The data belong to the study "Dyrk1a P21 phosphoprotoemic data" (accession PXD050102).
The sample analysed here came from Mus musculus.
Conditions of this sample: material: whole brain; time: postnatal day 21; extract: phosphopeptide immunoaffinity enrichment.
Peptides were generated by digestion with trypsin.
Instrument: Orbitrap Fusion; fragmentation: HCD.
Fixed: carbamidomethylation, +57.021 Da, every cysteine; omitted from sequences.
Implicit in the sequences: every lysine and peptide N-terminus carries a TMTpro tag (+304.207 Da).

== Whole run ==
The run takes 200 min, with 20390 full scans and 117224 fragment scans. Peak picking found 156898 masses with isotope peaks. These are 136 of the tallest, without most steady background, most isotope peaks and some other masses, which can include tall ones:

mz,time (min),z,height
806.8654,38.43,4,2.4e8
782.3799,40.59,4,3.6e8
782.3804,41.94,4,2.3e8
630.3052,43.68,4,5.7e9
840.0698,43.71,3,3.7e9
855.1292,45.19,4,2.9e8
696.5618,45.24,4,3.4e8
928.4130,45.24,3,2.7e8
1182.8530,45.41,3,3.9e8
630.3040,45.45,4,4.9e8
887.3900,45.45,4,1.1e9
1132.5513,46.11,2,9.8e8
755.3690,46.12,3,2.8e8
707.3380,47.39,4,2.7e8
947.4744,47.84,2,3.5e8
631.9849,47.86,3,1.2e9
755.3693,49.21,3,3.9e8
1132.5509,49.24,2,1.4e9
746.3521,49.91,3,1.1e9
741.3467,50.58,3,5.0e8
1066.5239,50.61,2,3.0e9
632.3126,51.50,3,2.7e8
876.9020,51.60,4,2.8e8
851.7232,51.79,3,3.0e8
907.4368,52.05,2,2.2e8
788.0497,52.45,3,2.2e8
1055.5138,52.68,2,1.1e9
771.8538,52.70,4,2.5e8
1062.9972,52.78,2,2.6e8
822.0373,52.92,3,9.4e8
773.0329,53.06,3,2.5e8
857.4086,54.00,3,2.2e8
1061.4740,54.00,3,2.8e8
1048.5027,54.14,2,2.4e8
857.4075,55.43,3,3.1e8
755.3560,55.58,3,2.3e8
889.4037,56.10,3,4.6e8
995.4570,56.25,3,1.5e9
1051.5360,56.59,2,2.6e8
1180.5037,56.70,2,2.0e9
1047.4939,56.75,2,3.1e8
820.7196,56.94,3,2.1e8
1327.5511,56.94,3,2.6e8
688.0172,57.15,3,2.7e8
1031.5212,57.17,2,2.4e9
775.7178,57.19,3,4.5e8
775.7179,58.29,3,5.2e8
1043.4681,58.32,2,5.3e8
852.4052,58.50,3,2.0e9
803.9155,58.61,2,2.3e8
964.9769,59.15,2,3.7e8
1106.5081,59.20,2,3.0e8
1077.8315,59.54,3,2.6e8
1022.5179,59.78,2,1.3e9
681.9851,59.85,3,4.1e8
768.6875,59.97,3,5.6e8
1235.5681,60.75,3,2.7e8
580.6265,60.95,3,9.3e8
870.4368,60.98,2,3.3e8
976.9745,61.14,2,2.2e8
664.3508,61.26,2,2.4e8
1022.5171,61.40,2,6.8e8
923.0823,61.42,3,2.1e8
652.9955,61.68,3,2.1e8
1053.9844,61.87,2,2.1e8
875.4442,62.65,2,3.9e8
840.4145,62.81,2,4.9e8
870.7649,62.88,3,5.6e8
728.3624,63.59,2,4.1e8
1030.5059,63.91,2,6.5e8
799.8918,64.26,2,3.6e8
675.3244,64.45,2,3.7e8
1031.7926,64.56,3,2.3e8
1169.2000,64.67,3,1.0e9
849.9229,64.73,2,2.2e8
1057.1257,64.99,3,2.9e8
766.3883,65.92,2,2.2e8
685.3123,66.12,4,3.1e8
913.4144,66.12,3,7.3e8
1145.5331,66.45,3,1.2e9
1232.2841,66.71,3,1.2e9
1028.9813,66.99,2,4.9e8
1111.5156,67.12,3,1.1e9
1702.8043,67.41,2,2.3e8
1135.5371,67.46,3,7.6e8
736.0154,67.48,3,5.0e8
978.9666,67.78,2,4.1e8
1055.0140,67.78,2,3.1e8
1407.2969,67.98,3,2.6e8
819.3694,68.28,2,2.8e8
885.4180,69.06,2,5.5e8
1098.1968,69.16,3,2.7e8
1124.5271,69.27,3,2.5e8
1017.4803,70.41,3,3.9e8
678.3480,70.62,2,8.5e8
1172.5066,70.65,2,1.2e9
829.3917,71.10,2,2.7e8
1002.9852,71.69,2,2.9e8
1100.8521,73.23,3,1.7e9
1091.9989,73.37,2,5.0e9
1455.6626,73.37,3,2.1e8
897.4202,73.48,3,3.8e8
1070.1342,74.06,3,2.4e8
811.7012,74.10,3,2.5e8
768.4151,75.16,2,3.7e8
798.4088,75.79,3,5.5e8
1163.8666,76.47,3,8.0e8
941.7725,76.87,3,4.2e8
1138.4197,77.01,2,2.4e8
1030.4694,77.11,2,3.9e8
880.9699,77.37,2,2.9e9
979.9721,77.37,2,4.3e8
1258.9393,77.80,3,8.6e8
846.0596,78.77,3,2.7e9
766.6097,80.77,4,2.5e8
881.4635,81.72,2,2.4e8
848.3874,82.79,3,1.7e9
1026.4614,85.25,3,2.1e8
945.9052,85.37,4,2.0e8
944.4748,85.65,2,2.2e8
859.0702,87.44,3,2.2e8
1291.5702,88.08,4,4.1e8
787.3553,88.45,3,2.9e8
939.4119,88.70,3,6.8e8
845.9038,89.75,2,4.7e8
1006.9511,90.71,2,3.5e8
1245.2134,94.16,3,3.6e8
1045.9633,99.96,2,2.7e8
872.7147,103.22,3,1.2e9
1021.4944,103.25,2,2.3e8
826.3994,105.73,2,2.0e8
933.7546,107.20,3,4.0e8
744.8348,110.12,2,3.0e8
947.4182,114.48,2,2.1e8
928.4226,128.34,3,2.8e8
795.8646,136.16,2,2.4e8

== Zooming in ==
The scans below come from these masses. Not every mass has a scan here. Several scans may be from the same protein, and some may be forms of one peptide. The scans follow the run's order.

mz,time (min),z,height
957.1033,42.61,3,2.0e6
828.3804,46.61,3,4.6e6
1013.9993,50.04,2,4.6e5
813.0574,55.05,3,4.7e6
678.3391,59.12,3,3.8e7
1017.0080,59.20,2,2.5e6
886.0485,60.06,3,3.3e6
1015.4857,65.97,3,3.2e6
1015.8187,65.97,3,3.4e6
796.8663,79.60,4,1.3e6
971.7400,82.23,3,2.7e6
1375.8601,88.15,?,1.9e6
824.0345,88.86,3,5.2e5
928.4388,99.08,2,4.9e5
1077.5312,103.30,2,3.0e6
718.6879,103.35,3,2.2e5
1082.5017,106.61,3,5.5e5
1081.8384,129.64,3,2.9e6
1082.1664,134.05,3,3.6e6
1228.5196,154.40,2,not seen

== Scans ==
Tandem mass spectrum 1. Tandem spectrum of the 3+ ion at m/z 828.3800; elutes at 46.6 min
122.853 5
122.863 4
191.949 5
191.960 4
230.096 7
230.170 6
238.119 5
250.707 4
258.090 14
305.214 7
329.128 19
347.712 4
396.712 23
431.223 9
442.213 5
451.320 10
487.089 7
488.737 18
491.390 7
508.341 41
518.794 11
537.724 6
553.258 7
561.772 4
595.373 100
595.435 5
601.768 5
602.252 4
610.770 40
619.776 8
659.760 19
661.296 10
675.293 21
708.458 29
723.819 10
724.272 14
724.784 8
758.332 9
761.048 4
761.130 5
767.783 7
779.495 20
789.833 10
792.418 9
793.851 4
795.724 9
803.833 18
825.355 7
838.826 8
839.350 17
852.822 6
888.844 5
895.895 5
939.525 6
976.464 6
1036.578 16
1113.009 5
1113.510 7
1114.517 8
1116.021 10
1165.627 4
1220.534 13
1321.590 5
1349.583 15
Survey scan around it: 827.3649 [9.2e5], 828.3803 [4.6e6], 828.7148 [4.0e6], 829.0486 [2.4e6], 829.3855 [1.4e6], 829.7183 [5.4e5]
Matched peaks: 451.320: y1 +K, 508.341: y2 +G, 595.373: y3 +S, 708.458: y4 +I, 779.495: y5 +A, 939.525: y6 +C, 1036.578: y7 +P, 518.794: y7++, 1165.627: y8 +E, 792.418: b4, 396.712: b4++, 537.724: b6++ +S(ph)D, 602.252: b7++ +E, 659.760: b8++ +D, 852.822: b11++ +EPC, 431.223: b5-H3PO4++, 976.464: b6-H3PO4, 488.737: b6-H3PO4++, 553.258: b7-H3PO4++, 1220.534: b8-H3PO4, 610.770: b8-H3PO4++, 1349.583: b9-H3PO4, 675.293: b9-H3PO4++, 723.819: b10-H3PO4++, 803.833: b11-H3PO4++, 839.350: b12-H3PO4++, 895.895: b13-H3PO4++, 795.724: parent-H3PO4+++, 230.096: int PC-CO, 258.090: int PC, 329.128: int PCA, 442.213: int PCAI, 305.214: whole tag
ID: RSEDS(ph)DEDEPCAISGK - firm
From: Rho GTPase-activating protein 7 (Dlc1, Q9R0Z9)

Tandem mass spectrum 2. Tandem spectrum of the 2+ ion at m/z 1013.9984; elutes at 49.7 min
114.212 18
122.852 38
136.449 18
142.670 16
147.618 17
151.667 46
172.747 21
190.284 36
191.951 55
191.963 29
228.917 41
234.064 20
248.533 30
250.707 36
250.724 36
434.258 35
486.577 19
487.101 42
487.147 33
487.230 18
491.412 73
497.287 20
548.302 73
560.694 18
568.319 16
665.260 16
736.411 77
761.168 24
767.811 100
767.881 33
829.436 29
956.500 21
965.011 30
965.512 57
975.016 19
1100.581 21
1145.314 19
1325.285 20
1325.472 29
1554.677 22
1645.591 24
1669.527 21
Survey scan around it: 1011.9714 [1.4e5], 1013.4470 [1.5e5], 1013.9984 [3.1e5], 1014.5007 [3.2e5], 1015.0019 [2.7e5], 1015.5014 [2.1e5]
Matched peaks: 497.287: y4, 568.319: y5 +A, 736.411: y7 +PA, 434.258: b1 +E, 548.302: b2 +N, 829.436: b5 +PPS, 1100.581: y11-H3PO4, 965.011: parent-H3PO4++, 965.512: parent-H3PO4++ 13C
ID: ENPPSPPTS(ph)PAAPQPR - fair; ENPPSPPT(ph)SPAAPQPR - speculative
Localization is not certain.
From: Swi5-dependent recombination DNA repair protein 1 homolog (Sfr1, Q8BP27)

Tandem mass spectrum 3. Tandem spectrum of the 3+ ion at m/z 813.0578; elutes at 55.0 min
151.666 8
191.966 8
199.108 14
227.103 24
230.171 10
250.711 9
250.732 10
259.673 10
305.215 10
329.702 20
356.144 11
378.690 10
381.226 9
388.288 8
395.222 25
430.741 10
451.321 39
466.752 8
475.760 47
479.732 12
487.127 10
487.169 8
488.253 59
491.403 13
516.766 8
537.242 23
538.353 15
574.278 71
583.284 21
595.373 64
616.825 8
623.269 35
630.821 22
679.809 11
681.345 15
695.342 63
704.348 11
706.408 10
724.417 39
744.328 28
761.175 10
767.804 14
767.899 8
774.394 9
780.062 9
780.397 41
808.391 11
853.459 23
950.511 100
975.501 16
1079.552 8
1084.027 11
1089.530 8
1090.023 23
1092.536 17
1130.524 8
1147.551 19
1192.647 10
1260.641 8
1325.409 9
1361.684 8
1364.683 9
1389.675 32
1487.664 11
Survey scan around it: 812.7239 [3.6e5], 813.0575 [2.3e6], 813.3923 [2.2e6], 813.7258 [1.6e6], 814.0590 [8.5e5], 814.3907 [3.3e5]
Matched peaks: 451.321: y1 +K, 538.353: y2 +S, 595.373: y3 +G, 724.417: y4 +E, 853.459: y5 +E, 950.511: y6 +P, 475.760: y6++, 1079.552: y7 +E, 1192.647: y8 +L, 1364.683: y10 +GD, 259.673: b2++ +GR, 378.690: b4++ +AS(ph), 479.732: b6++ +MA, 537.242: b7++ +D, 623.269: b9++ +GD, 679.809: b10++ +L, 1487.664: b11 +E, 744.328: b11++, 706.408: y4-H2O, 466.752: y6-H2O++, 329.702: b4-H3PO4++, 395.222: b5-H3PO4++, 430.741: b6-H3PO4++, 975.501: b7-H3PO4, 488.253: b7-H3PO4++, 516.766: b8-H3PO4++, 1147.551: b9-H3PO4, 574.278: b9-H3PO4++, 1260.641: b10-H3PO4, 630.821: b10-H3PO4++, 1389.675: b11-H3PO4, 695.342: b11-H3PO4++, 808.391: b13-H3PO4++, 780.397: parent-H3PO4+++, 199.108: int EP-CO, 227.103: int EP, 356.144: int EPE, 305.215: whole tag
ID: GRAS(ph)MADGDLEPEEGSK - firm
From: Tau-tubulin kinase 1 (Ttbk1, Q6PCN3)

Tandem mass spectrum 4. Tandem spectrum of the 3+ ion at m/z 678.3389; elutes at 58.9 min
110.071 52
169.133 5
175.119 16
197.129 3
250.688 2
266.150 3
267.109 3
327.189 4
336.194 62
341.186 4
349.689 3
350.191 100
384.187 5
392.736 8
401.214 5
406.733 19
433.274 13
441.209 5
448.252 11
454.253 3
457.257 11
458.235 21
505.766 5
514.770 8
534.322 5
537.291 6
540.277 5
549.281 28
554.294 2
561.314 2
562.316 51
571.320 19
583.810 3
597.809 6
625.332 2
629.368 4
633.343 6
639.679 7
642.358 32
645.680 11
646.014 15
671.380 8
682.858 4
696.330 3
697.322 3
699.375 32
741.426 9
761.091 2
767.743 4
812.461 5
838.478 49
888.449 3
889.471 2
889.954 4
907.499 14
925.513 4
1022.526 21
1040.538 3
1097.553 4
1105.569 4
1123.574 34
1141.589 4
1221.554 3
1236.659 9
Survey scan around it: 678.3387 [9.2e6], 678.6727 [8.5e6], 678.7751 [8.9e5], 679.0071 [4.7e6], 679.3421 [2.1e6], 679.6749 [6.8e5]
Matched peaks: 175.119: y1 +R, 401.214: y3 +PE, 458.235: y4 +G, 571.320: y5 +L, 642.358: y6 +A, 741.426: y7 +V, 838.478: y8 +P, 1221.554: y11 +TDS(ph), 433.274: b1 +Q, 562.316: b2 +E, 699.375: b3 +H, 350.191: b3++, 812.461: b4 +L, 406.733: b4++, 457.257: b5++ +T, 514.770: b6++ +D, 696.330: b9++ +S(ph)PV, 384.187: y3-NH3, 441.209: y4-NH3, 554.294: y5-NH3, 625.332: y6-NH3, 907.499: y9-H3PO4, 454.253: y9-H3PO4++, 1022.526: y10-H3PO4, 1123.574: y11-H3PO4, 1236.659: y12-H3PO4, 341.186: b3-H2O++, 448.252: b5-H2O++, 505.766: b6-H2O++, 1097.553: b7-H3PO4, 549.281: b7-H3PO4++, 597.809: b8-H3PO4++, 682.858: b10-H3PO4++, 534.322: a2, 671.380: a3, 645.680: parent-H3PO4+++, 169.133: int PV-CO, 197.129: int PV, 267.109: int EH, 110.071: imm H, 646.014: parent-H3PO4+++ 13C
ID: QEHLTDS(ph)PVALGPER - good; QEHLT(ph)DSPVALGPER - speculative
Localization is not certain.
From: DENN domain-containing protein 5B (Dennd5b, A2RSQ0)

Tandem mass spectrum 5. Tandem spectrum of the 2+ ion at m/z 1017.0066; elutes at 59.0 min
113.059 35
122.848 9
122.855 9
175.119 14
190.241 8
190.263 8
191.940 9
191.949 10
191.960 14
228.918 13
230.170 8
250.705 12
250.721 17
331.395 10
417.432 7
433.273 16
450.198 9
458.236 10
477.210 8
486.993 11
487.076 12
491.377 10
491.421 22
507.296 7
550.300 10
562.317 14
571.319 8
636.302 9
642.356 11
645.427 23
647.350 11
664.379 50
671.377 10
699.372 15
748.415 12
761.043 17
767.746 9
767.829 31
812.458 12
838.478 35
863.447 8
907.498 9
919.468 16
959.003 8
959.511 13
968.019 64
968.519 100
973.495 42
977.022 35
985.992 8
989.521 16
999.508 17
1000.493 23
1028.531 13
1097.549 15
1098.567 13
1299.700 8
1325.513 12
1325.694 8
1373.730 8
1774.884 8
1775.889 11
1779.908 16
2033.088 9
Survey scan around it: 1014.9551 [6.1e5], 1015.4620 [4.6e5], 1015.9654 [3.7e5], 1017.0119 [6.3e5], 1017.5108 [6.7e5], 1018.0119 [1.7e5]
Same neutral mass as scan 4, at another charge and at about the same time. Shared peaks include that scan's b2, b3, b4, y1, y4, y5, y6 and y8.
Matched peaks: 175.119: y1 +R, 458.236: y4 +GPE, 571.319: y5 +L, 642.356: y6 +A, 838.478: y8 +PV, 433.273: b1 +Q, 562.317: b2 +E, 699.372: b3 +H, 812.458: b4 +L, 1028.531: b6 +TD, 907.498: y9-H3PO4, 1097.549: b7-H3PO4, 671.377: a3, 968.019: parent-H3PO4++, 968.519: parent-H3PO4++ 13C
ID: QEHLTDS(ph)PVALGPER - firm
From: DENN domain-containing protein 5B (Dennd5b, A2RSQ0)

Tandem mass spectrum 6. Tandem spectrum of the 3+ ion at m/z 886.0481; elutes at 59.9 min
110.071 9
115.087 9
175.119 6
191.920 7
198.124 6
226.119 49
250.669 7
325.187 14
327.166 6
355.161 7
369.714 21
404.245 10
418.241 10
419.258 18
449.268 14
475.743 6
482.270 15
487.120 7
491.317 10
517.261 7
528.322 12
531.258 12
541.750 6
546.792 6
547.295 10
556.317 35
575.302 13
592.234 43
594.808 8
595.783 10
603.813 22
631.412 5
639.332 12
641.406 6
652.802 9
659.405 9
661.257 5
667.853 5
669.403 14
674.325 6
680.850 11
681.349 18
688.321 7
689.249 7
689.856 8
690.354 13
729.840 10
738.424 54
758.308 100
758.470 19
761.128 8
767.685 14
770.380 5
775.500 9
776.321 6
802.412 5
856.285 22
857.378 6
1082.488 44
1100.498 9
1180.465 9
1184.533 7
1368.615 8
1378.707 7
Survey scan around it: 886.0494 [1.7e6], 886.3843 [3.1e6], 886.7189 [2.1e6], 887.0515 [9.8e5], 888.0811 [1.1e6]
Matched peaks: 175.119: y1 +R, 592.234: y4 +PCC, 856.285: y6 +PS(ph), 1180.465: y9 +PQV, 419.258: b1 +N, 556.317: b2 +H, 669.403: b3 +L, 531.258: b6++ +S(ph)PQ, 595.783: b7++ +E, 652.802: b9++ +GG, 688.321: b10++ +A, 661.257: y5-H3PO4, 758.308: y6-H3PO4, 857.378: y7-H3PO4, 1082.488: y9-H3PO4, 541.750: y9-H3PO4++, 1368.615: y13-H3PO4, 738.424: b4-H3PO4, 369.714: b4-H3PO4++, 418.241: b5-H3PO4++, 482.270: b6-H3PO4++, 546.792: b7-H3PO4++, 575.302: b8-H3PO4++, 603.813: b9-H3PO4++, 639.332: b10-H3PO4++, 1378.707: b11-H3PO4, 689.856: b11-H3PO4++, 729.840: b11-H2O++, 802.412: b13-H3PO4++, 528.322: a2, 641.406: a3, 198.124: int PQ-CO, 226.119: int PQ, 325.187: int PQV, 327.166: int TPQ, 355.161: int PQE, 110.071: imm H, 690.354: b11-H3PO4++ 13C
ID: NHLS(ph)PQEGGATPQVPS(ph)PCCR - firm
From: Sentrin-specific protease 3 (Senp3, Q9EP97)

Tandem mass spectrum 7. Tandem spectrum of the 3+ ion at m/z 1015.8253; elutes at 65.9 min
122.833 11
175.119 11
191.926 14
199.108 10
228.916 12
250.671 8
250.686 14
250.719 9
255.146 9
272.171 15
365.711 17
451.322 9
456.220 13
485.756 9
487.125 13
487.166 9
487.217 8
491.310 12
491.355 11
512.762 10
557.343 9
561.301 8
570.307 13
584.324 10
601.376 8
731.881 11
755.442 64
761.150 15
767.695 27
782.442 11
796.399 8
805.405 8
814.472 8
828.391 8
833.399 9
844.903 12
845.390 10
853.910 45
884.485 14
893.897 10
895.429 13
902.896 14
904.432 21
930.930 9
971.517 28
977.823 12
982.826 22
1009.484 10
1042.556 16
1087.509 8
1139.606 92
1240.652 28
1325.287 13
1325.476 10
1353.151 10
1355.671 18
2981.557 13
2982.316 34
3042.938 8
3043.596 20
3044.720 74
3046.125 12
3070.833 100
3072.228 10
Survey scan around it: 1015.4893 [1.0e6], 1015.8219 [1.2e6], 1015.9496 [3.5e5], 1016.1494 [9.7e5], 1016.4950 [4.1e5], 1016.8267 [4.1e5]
Matched peaks: 175.119: y1 +R, 272.171: y2 +P, 557.343: y5 +TAL, 755.442: y7 +PT, 884.485: y8 +E, 971.517: y9 +S, 1042.556: y10 +A, 1139.606: y11 +P, 570.307: y11++, 1240.652: y12 +T, 1355.671: y13 +D, 828.391: b4, 845.390: b13++, 902.896: b14++ +D, 255.146: y2-NH3, 561.301: y11-H2O++, 601.376: b3-H3PO4, 365.711: b4-H3PO4++, 456.220: b5-H2O++, 512.762: b6-H2O++, 731.881: b12-H3PO4++, 796.399: b13-H3PO4++, 853.910: b14-H3PO4++, 893.897: b14-H2O++, 904.432: b15-H3PO4++, 982.826: parent-H3PO4+++, 1009.484: parent-H2O+++, 199.108: int TP
ID: RAS(ph)ETLSGTGSEEDTPASEPTTALPR at M+1 - good
From: Tau-tubulin kinase 1 (Ttbk1, Q6PCN3)

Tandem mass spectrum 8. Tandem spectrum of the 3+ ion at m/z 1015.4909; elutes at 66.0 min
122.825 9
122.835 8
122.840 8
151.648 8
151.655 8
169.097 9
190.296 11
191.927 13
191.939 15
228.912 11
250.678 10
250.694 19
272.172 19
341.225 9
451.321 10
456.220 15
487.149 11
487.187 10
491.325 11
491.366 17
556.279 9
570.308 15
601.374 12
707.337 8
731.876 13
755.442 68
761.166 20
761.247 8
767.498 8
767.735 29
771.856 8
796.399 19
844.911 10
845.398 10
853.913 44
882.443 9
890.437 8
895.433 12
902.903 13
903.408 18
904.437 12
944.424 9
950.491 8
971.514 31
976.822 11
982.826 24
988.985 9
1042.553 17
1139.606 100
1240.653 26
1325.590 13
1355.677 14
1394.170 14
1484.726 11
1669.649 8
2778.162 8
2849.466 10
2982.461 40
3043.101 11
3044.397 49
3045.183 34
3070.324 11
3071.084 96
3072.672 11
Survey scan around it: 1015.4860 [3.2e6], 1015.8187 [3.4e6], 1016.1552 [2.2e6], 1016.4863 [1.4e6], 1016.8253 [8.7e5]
Matched peaks: 272.172: y2 +PR, 755.442: y7, 971.514: y9 +SE, 1042.553: y10 +A, 1139.606: y11 +P, 570.308: y11++, 1240.653: y12 +T, 1355.677: y13 +D, 1484.726: y14 +E, 902.903: b14++, 601.374: b3-H2O, 556.279: b7-H2O++, 707.337: b11-H2O++, 731.876: b12-H3PO4++, 771.856: b12-H2O++, 796.399: b13-H3PO4++, 853.913: b14-H3PO4++, 904.437: b15-H3PO4++, 944.424: b15-H2O++, 982.826: parent-H3PO4+++, 169.097: int PA, 903.408: b14++ 13C
ID: RASETLS(ph)GTGSEEDTPASEPTTALPR - speculative; RAS(ph)ETLSGTGSEEDTPASEPTTALPR - speculative; RASETLSGTGS(ph)EEDTPASEPTTALPR - speculative; RASET(ph)LSGTGSEEDTPASEPTTALPR - speculative
Localization is not certain.
From: Tau-tubulin kinase 1 (Ttbk1, Q6PCN3), if the peptide is right

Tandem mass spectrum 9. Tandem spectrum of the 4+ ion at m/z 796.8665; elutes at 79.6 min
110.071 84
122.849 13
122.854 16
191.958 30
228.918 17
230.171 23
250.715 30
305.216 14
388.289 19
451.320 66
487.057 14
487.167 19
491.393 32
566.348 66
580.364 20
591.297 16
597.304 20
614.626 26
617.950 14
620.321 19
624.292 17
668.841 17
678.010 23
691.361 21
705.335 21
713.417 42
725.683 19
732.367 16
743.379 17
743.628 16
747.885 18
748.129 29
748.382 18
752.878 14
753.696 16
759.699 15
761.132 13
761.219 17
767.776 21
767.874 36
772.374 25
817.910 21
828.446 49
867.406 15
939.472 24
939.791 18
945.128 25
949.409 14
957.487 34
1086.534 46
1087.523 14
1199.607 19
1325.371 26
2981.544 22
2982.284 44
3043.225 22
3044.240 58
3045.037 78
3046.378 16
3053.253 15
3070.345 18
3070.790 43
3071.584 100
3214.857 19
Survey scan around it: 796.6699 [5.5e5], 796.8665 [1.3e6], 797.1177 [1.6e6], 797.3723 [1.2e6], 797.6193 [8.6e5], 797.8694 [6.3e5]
Matched peaks: 451.320: y1 +K, 566.348: y2 +D, 713.417: y3 +F, 828.446: y4 +D, 957.487: y5 +E, 1086.534: y6 +E, 1199.607: y7 +L, 668.841: y8++ +H, 939.472: y5-H2O, 705.335: b4-H3PO4, 949.409: b6-H3PO4, 691.361: b7-H3PO4++, 772.374: parent-H3PO4++++, 110.071: imm H, 305.216: whole tag
ID: S(ph)DTDEDKTS(ph)THLEEDFDK - speculative; S(ph)DTDEDKT(ph)STHLEEDFDK - speculative; SDT(ph)DEDKTS(ph)THLEEDFDK - speculative; S(ph)DTDEDKTST(ph)HLEEDFDK - speculative
Localization is not certain.
From: Voltage-dependent T-type calcium channel subunit alpha-1H (Cacna1h, O88427), if the peptide is right

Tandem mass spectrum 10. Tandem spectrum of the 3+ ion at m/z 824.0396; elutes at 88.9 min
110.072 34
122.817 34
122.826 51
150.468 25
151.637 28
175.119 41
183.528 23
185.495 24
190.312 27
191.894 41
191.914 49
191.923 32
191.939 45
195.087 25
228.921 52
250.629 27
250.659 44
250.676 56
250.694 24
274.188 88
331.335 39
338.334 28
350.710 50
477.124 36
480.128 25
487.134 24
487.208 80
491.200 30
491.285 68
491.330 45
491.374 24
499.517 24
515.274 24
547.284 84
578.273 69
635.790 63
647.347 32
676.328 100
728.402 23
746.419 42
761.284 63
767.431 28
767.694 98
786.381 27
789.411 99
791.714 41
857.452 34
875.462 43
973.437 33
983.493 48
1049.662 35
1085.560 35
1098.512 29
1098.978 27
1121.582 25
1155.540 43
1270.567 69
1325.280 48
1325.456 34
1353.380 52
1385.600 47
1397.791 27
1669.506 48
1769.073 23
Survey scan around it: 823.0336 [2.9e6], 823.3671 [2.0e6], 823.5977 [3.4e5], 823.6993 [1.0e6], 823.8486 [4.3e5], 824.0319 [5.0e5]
Matched peaks: 175.119: y1 +R, 274.188: y2 +V, 547.284: y5 +SGE, 676.328: y6 +E, 789.411: y7 +L, 983.493: y9 +GH, 1098.512: y10 +D, 1155.540: y11 +G, 578.273: y11++, 973.437: b5, 1098.978: b17++, 647.347: b3-H3PO4, 746.419: b4-H3PO4, 875.462: b5-H3PO4, 110.072: imm H
ID: WS(ph)SVELDNGDGHLESGEVR - tentative; WSS(ph)VELDNGDGHLESGEVR - tentative
Localization is not certain.
From: Voltage-dependent T-type calcium channel subunit alpha-1H (Cacna1h, O88427)

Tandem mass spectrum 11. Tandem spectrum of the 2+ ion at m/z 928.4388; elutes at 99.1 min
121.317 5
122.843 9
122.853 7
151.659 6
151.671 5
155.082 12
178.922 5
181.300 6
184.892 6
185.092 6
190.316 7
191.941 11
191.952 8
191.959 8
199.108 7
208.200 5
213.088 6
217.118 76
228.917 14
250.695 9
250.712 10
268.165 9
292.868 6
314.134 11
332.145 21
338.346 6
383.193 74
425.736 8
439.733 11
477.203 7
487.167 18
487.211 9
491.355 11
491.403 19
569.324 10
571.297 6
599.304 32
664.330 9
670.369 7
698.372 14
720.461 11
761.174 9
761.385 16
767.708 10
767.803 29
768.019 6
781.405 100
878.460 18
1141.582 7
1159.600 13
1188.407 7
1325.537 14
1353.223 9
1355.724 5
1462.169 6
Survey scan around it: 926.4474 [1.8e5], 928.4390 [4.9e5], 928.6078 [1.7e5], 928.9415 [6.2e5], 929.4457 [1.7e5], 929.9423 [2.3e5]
Matched peaks: 217.118: y2 +PT, 332.145: y3 +D, 599.304: y6 +PGL, 569.324: b2 +TY, 698.372: b3 +E, 199.108: y2-H2O, 314.134: y3-H2O, 781.405: b4-H3PO4, 878.460: b5-H3PO4, 1159.600: b8-H3PO4, 670.369: a3, 268.165: int PGL, 383.193: int PGLD
ID: TYET(ph)PPPSPGLDPT - good; TYETPPPS(ph)PGLDPT - speculative
Localization is not certain.
From: MAGUK p55 subfamily member 2 (Mpp2, Q9WV34)

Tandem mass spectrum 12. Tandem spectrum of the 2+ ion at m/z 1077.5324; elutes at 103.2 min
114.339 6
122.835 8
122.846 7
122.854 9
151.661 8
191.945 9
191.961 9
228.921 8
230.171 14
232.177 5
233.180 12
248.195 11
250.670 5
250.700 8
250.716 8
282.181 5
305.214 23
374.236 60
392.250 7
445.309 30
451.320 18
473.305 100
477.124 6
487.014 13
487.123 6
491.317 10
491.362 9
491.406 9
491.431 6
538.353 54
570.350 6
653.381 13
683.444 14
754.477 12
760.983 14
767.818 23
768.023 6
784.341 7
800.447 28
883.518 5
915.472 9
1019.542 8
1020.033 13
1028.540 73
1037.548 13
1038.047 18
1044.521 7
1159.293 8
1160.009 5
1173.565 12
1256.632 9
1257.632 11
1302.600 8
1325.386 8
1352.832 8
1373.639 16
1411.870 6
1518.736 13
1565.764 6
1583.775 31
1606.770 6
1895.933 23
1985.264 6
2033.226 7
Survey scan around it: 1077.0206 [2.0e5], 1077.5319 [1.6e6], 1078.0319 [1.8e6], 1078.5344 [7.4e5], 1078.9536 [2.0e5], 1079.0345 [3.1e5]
Matched peaks: 451.320: y1 +K, 538.353: y2 +S, 653.381: y3 +D, 800.447: y4 +F, 915.472: y5 +D, 1044.521: y6 +E, 1173.565: y7 +E, 1302.600: y8 +E, 1373.639: y9 +A, 1583.775: y11 +PL, 1565.764: y11-H2O, 473.305: b2-H3PO4, 683.444: b4-H3PO4, 754.477: b5-H3PO4, 883.518: b6-H3PO4, 1256.632: b9-H3PO4, 1518.736: b11-H3PO4, 1028.540: parent-H3PO4++, 282.181: int PLA, 305.214: whole tag, 1257.632: b9-H3PO4 13C
ID: S(ph)VPLAEEEDFDSK - firm
From: Tau-tubulin kinase 1 (Ttbk1, Q6PCN3)

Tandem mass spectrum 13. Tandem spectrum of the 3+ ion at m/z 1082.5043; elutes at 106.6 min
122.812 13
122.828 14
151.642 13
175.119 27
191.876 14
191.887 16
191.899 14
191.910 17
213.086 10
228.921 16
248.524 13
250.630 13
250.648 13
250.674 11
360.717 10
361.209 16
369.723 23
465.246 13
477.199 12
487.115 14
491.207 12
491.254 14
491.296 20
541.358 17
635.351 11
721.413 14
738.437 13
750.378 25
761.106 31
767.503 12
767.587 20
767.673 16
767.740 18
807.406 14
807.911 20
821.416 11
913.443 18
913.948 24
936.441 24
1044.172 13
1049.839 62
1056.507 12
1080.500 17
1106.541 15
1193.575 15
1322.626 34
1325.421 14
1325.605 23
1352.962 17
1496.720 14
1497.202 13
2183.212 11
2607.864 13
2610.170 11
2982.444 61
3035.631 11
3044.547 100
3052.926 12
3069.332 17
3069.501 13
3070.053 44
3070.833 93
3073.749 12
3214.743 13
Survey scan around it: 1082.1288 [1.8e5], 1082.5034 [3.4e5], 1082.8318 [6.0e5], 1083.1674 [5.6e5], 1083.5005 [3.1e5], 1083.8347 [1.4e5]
Matched peaks: 175.119: y1 +R, 541.358: y4 +PLR, 465.246: b1 +C, 635.351: b3 +GI, 750.378: b4 +D, 821.416: b5 +A, 936.441: b6 +D, 1080.500: b8 +SG, 1193.575: b9 +L, 1322.626: b10 +E, 738.437: y6-H3PO4, 369.723: y6-H3PO4++, 807.406: y14-H3PO4++, 913.443: y16-H3PO4++, 1106.541: y20-H3PO4++, 1049.839: parent-H3PO4+++, 807.911: y14-H3PO4++ 13C, 913.948: y16-H3PO4++ 13C
ID: CGIDADSGLEPDELAGENFDQS(ph)PLRR - good
From: DENN domain-containing protein 5B (Dennd5b, A2RSQ0)

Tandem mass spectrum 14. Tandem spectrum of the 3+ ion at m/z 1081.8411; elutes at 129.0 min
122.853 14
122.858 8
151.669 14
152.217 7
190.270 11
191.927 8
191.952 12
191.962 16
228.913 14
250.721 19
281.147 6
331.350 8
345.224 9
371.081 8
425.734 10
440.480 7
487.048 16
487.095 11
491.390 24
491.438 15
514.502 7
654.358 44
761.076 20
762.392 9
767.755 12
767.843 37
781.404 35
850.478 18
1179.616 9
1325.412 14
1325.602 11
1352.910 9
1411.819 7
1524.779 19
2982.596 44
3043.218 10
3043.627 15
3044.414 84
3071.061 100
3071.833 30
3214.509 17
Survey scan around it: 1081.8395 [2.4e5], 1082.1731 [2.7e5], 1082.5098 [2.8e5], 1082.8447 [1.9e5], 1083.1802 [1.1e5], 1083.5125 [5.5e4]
Matched peaks: 345.224: y3 +AVR, 654.358: y6 +PPD, 850.478: y8 +PV, 1179.616: y11 +SNQ, 1524.779: y14 +PTF, 781.404: b4-H3PO4
ID: TYET(ph)PPPS(ph)PGLDPTFSNQPVPPDAVR - tentative
From: MAGUK p55 subfamily member 2 (Mpp2, Q9WV34), if the peptide is right

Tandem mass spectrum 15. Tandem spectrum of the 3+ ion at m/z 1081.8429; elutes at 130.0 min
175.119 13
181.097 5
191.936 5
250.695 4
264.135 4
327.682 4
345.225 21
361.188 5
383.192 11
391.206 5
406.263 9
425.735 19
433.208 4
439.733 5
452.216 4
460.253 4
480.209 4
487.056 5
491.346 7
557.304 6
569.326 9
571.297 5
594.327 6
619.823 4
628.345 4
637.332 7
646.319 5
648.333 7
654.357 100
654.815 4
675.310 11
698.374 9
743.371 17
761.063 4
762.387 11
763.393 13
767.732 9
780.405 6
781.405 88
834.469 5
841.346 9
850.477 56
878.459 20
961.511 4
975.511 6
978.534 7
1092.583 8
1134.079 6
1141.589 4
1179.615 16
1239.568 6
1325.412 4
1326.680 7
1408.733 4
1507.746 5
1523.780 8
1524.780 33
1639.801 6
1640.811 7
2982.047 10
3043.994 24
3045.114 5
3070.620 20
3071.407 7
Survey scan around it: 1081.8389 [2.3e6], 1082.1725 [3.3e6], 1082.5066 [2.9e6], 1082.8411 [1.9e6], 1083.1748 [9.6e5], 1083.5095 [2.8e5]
Matched peaks: 175.119: y1 +R, 345.225: y3 +AV, 460.253: y4 +D, 557.304: y5 +P, 654.357: y6 +P, 327.682: y6++, 850.477: y8 +PV, 978.534: y9 +Q, 1092.583: y10 +N, 1179.615: y11 +S, 1326.680: y12 +F, 1524.780: y14 +PT, 1639.801: y15 +D, 406.263: b1 +T, 569.326: b2 +Y, 698.374: b3 +E, 637.332: y6-NH3, 961.511: y9-NH3, 1507.746: y14-NH3, 1134.079: y22-H3PO4++, 781.405: b4-H3PO4, 878.459: b5-H3PO4, 975.511: b6-H3PO4, 1239.568: b8-H3PO4, 383.192: int PGLD, 433.208: int PTFS, 675.310: int PTFSNQ, 1640.811: y15 13C
ID: TYET(ph)PPPS(ph)PGLDPTFSNQPVPPDAVR - firm
From: MAGUK p55 subfamily member 2 (Mpp2, Q9WV34)

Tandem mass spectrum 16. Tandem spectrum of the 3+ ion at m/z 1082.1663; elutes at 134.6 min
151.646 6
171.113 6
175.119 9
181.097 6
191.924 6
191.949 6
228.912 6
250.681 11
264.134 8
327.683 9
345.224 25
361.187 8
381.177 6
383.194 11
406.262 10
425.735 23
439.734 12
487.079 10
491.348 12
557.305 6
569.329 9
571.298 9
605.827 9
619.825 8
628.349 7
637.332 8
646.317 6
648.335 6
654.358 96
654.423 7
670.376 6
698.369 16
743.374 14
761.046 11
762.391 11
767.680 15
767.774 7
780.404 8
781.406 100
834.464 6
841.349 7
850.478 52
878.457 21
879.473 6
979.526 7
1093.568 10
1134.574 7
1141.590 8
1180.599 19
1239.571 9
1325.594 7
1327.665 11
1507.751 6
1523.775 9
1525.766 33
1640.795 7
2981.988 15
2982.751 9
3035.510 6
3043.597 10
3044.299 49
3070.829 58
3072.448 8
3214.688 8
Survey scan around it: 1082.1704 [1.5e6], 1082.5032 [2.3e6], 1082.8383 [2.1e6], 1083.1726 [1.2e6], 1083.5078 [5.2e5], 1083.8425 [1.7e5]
Matched peaks: 175.119: y1 +R, 345.224: y3 +AV, 557.305: y5 +PD, 654.358: y6 +P, 327.683: y6++, 850.478: y8 +PV, 406.262: b1 +T, 569.329: b2 +Y, 698.369: b3 +E, 637.332: y6-NH3, 1507.751: y14-NH3, 781.406: b4-H3PO4, 878.457: b5-H3PO4, 1239.571: b8-H3PO4, 670.376: a3, 171.113: int GL, 381.177: int PPDA, 383.194: int PGLD
ID: TYET(ph)PPPS(ph)PGLDPTFSNQPVPPDAVR at M+1 - good
From: MAGUK p55 subfamily member 2 (Mpp2, Q9WV34)

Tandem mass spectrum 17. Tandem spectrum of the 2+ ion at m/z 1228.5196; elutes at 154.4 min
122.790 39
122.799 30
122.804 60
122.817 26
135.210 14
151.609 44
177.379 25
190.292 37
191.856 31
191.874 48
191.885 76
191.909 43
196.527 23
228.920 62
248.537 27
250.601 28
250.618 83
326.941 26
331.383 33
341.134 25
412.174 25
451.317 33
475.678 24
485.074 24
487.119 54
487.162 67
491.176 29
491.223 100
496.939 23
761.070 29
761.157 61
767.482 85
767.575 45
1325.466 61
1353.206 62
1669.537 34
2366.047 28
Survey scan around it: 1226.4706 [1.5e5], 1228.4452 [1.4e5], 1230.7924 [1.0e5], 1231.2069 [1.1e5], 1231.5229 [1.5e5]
Matched peaks: nothing assigned
ID: no reliable match

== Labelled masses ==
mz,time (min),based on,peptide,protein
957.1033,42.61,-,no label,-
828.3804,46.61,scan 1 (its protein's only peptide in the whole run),RSEDS(ph)DEDEPCAISGK,Dlc1 (rests on one peptide)
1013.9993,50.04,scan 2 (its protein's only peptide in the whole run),ENPPSPPTS(ph)PAAPQPR (site uncertain),Sfr1 (rests on one peptide)
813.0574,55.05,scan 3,GRAS(ph)MADGDLEPEEGSK,Ttbk1
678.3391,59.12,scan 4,QEHLTDS(ph)PVALGPER (site uncertain),Dennd5b
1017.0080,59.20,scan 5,QEHLTDS(ph)PVALGPER,Dennd5b
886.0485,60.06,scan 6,NHLS(ph)PQEGGATPQVPS(ph)PCCR,Senp3
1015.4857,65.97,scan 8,RASETLS(ph)GTGSEEDTPASEPTTALPR (only a guess),"Ttbk1, if the peptide is right"
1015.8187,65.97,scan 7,RAS(ph)ETLSGTGSEEDTPASEPTTALPR at M+1,Ttbk1
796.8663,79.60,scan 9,S(ph)DTDEDKTS(ph)THLEEDFDK (only a guess),"Cacna1h, if the peptide is right"
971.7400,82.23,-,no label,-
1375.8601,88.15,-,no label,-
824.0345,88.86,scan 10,WS(ph)SVELDNGDGHLESGEVR (site uncertain),Cacna1h
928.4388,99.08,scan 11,TYET(ph)PPPSPGLDPT (site uncertain),Mpp2
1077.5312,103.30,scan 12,S(ph)VPLAEEEDFDSK,Ttbk1
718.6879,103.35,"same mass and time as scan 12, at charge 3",S(ph)VPLAEEEDFDSK,Ttbk1
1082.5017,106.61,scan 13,CGIDADSGLEPDELAGENFDQS(ph)PLRR,Dennd5b
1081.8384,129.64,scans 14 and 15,TYET(ph)PPPS(ph)PGLDPTFSNQPVPPDAVR,Mpp2
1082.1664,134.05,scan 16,TYET(ph)PPPS(ph)PGLDPTFSNQPVPPDAVR at M+1,Mpp2
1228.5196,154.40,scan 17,no label,-

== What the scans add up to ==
- Scans 3, 7 and 12: 3 peptides of Tau-tubulin kinase 1 (Ttbk1, Q6PCN3). These scans cover residues 530-542, 812-828 and 1112-1137 of its 1308 residues. Scan 8 may belong here too.
- Scans 4, 5 and 13: 2 peptides of DENN domain-containing protein 5B (Dennd5b, A2RSQ0). These scans cover residues 28-53 and 816-830 of its 1274 residues.
- Scans 11, 15 and 16: 2 peptides of MAGUK p55 subfamily member 2 (Mpp2, Q9WV34). These scans cover residues 114-139 of its 552 residues. Scan 14 may belong here too.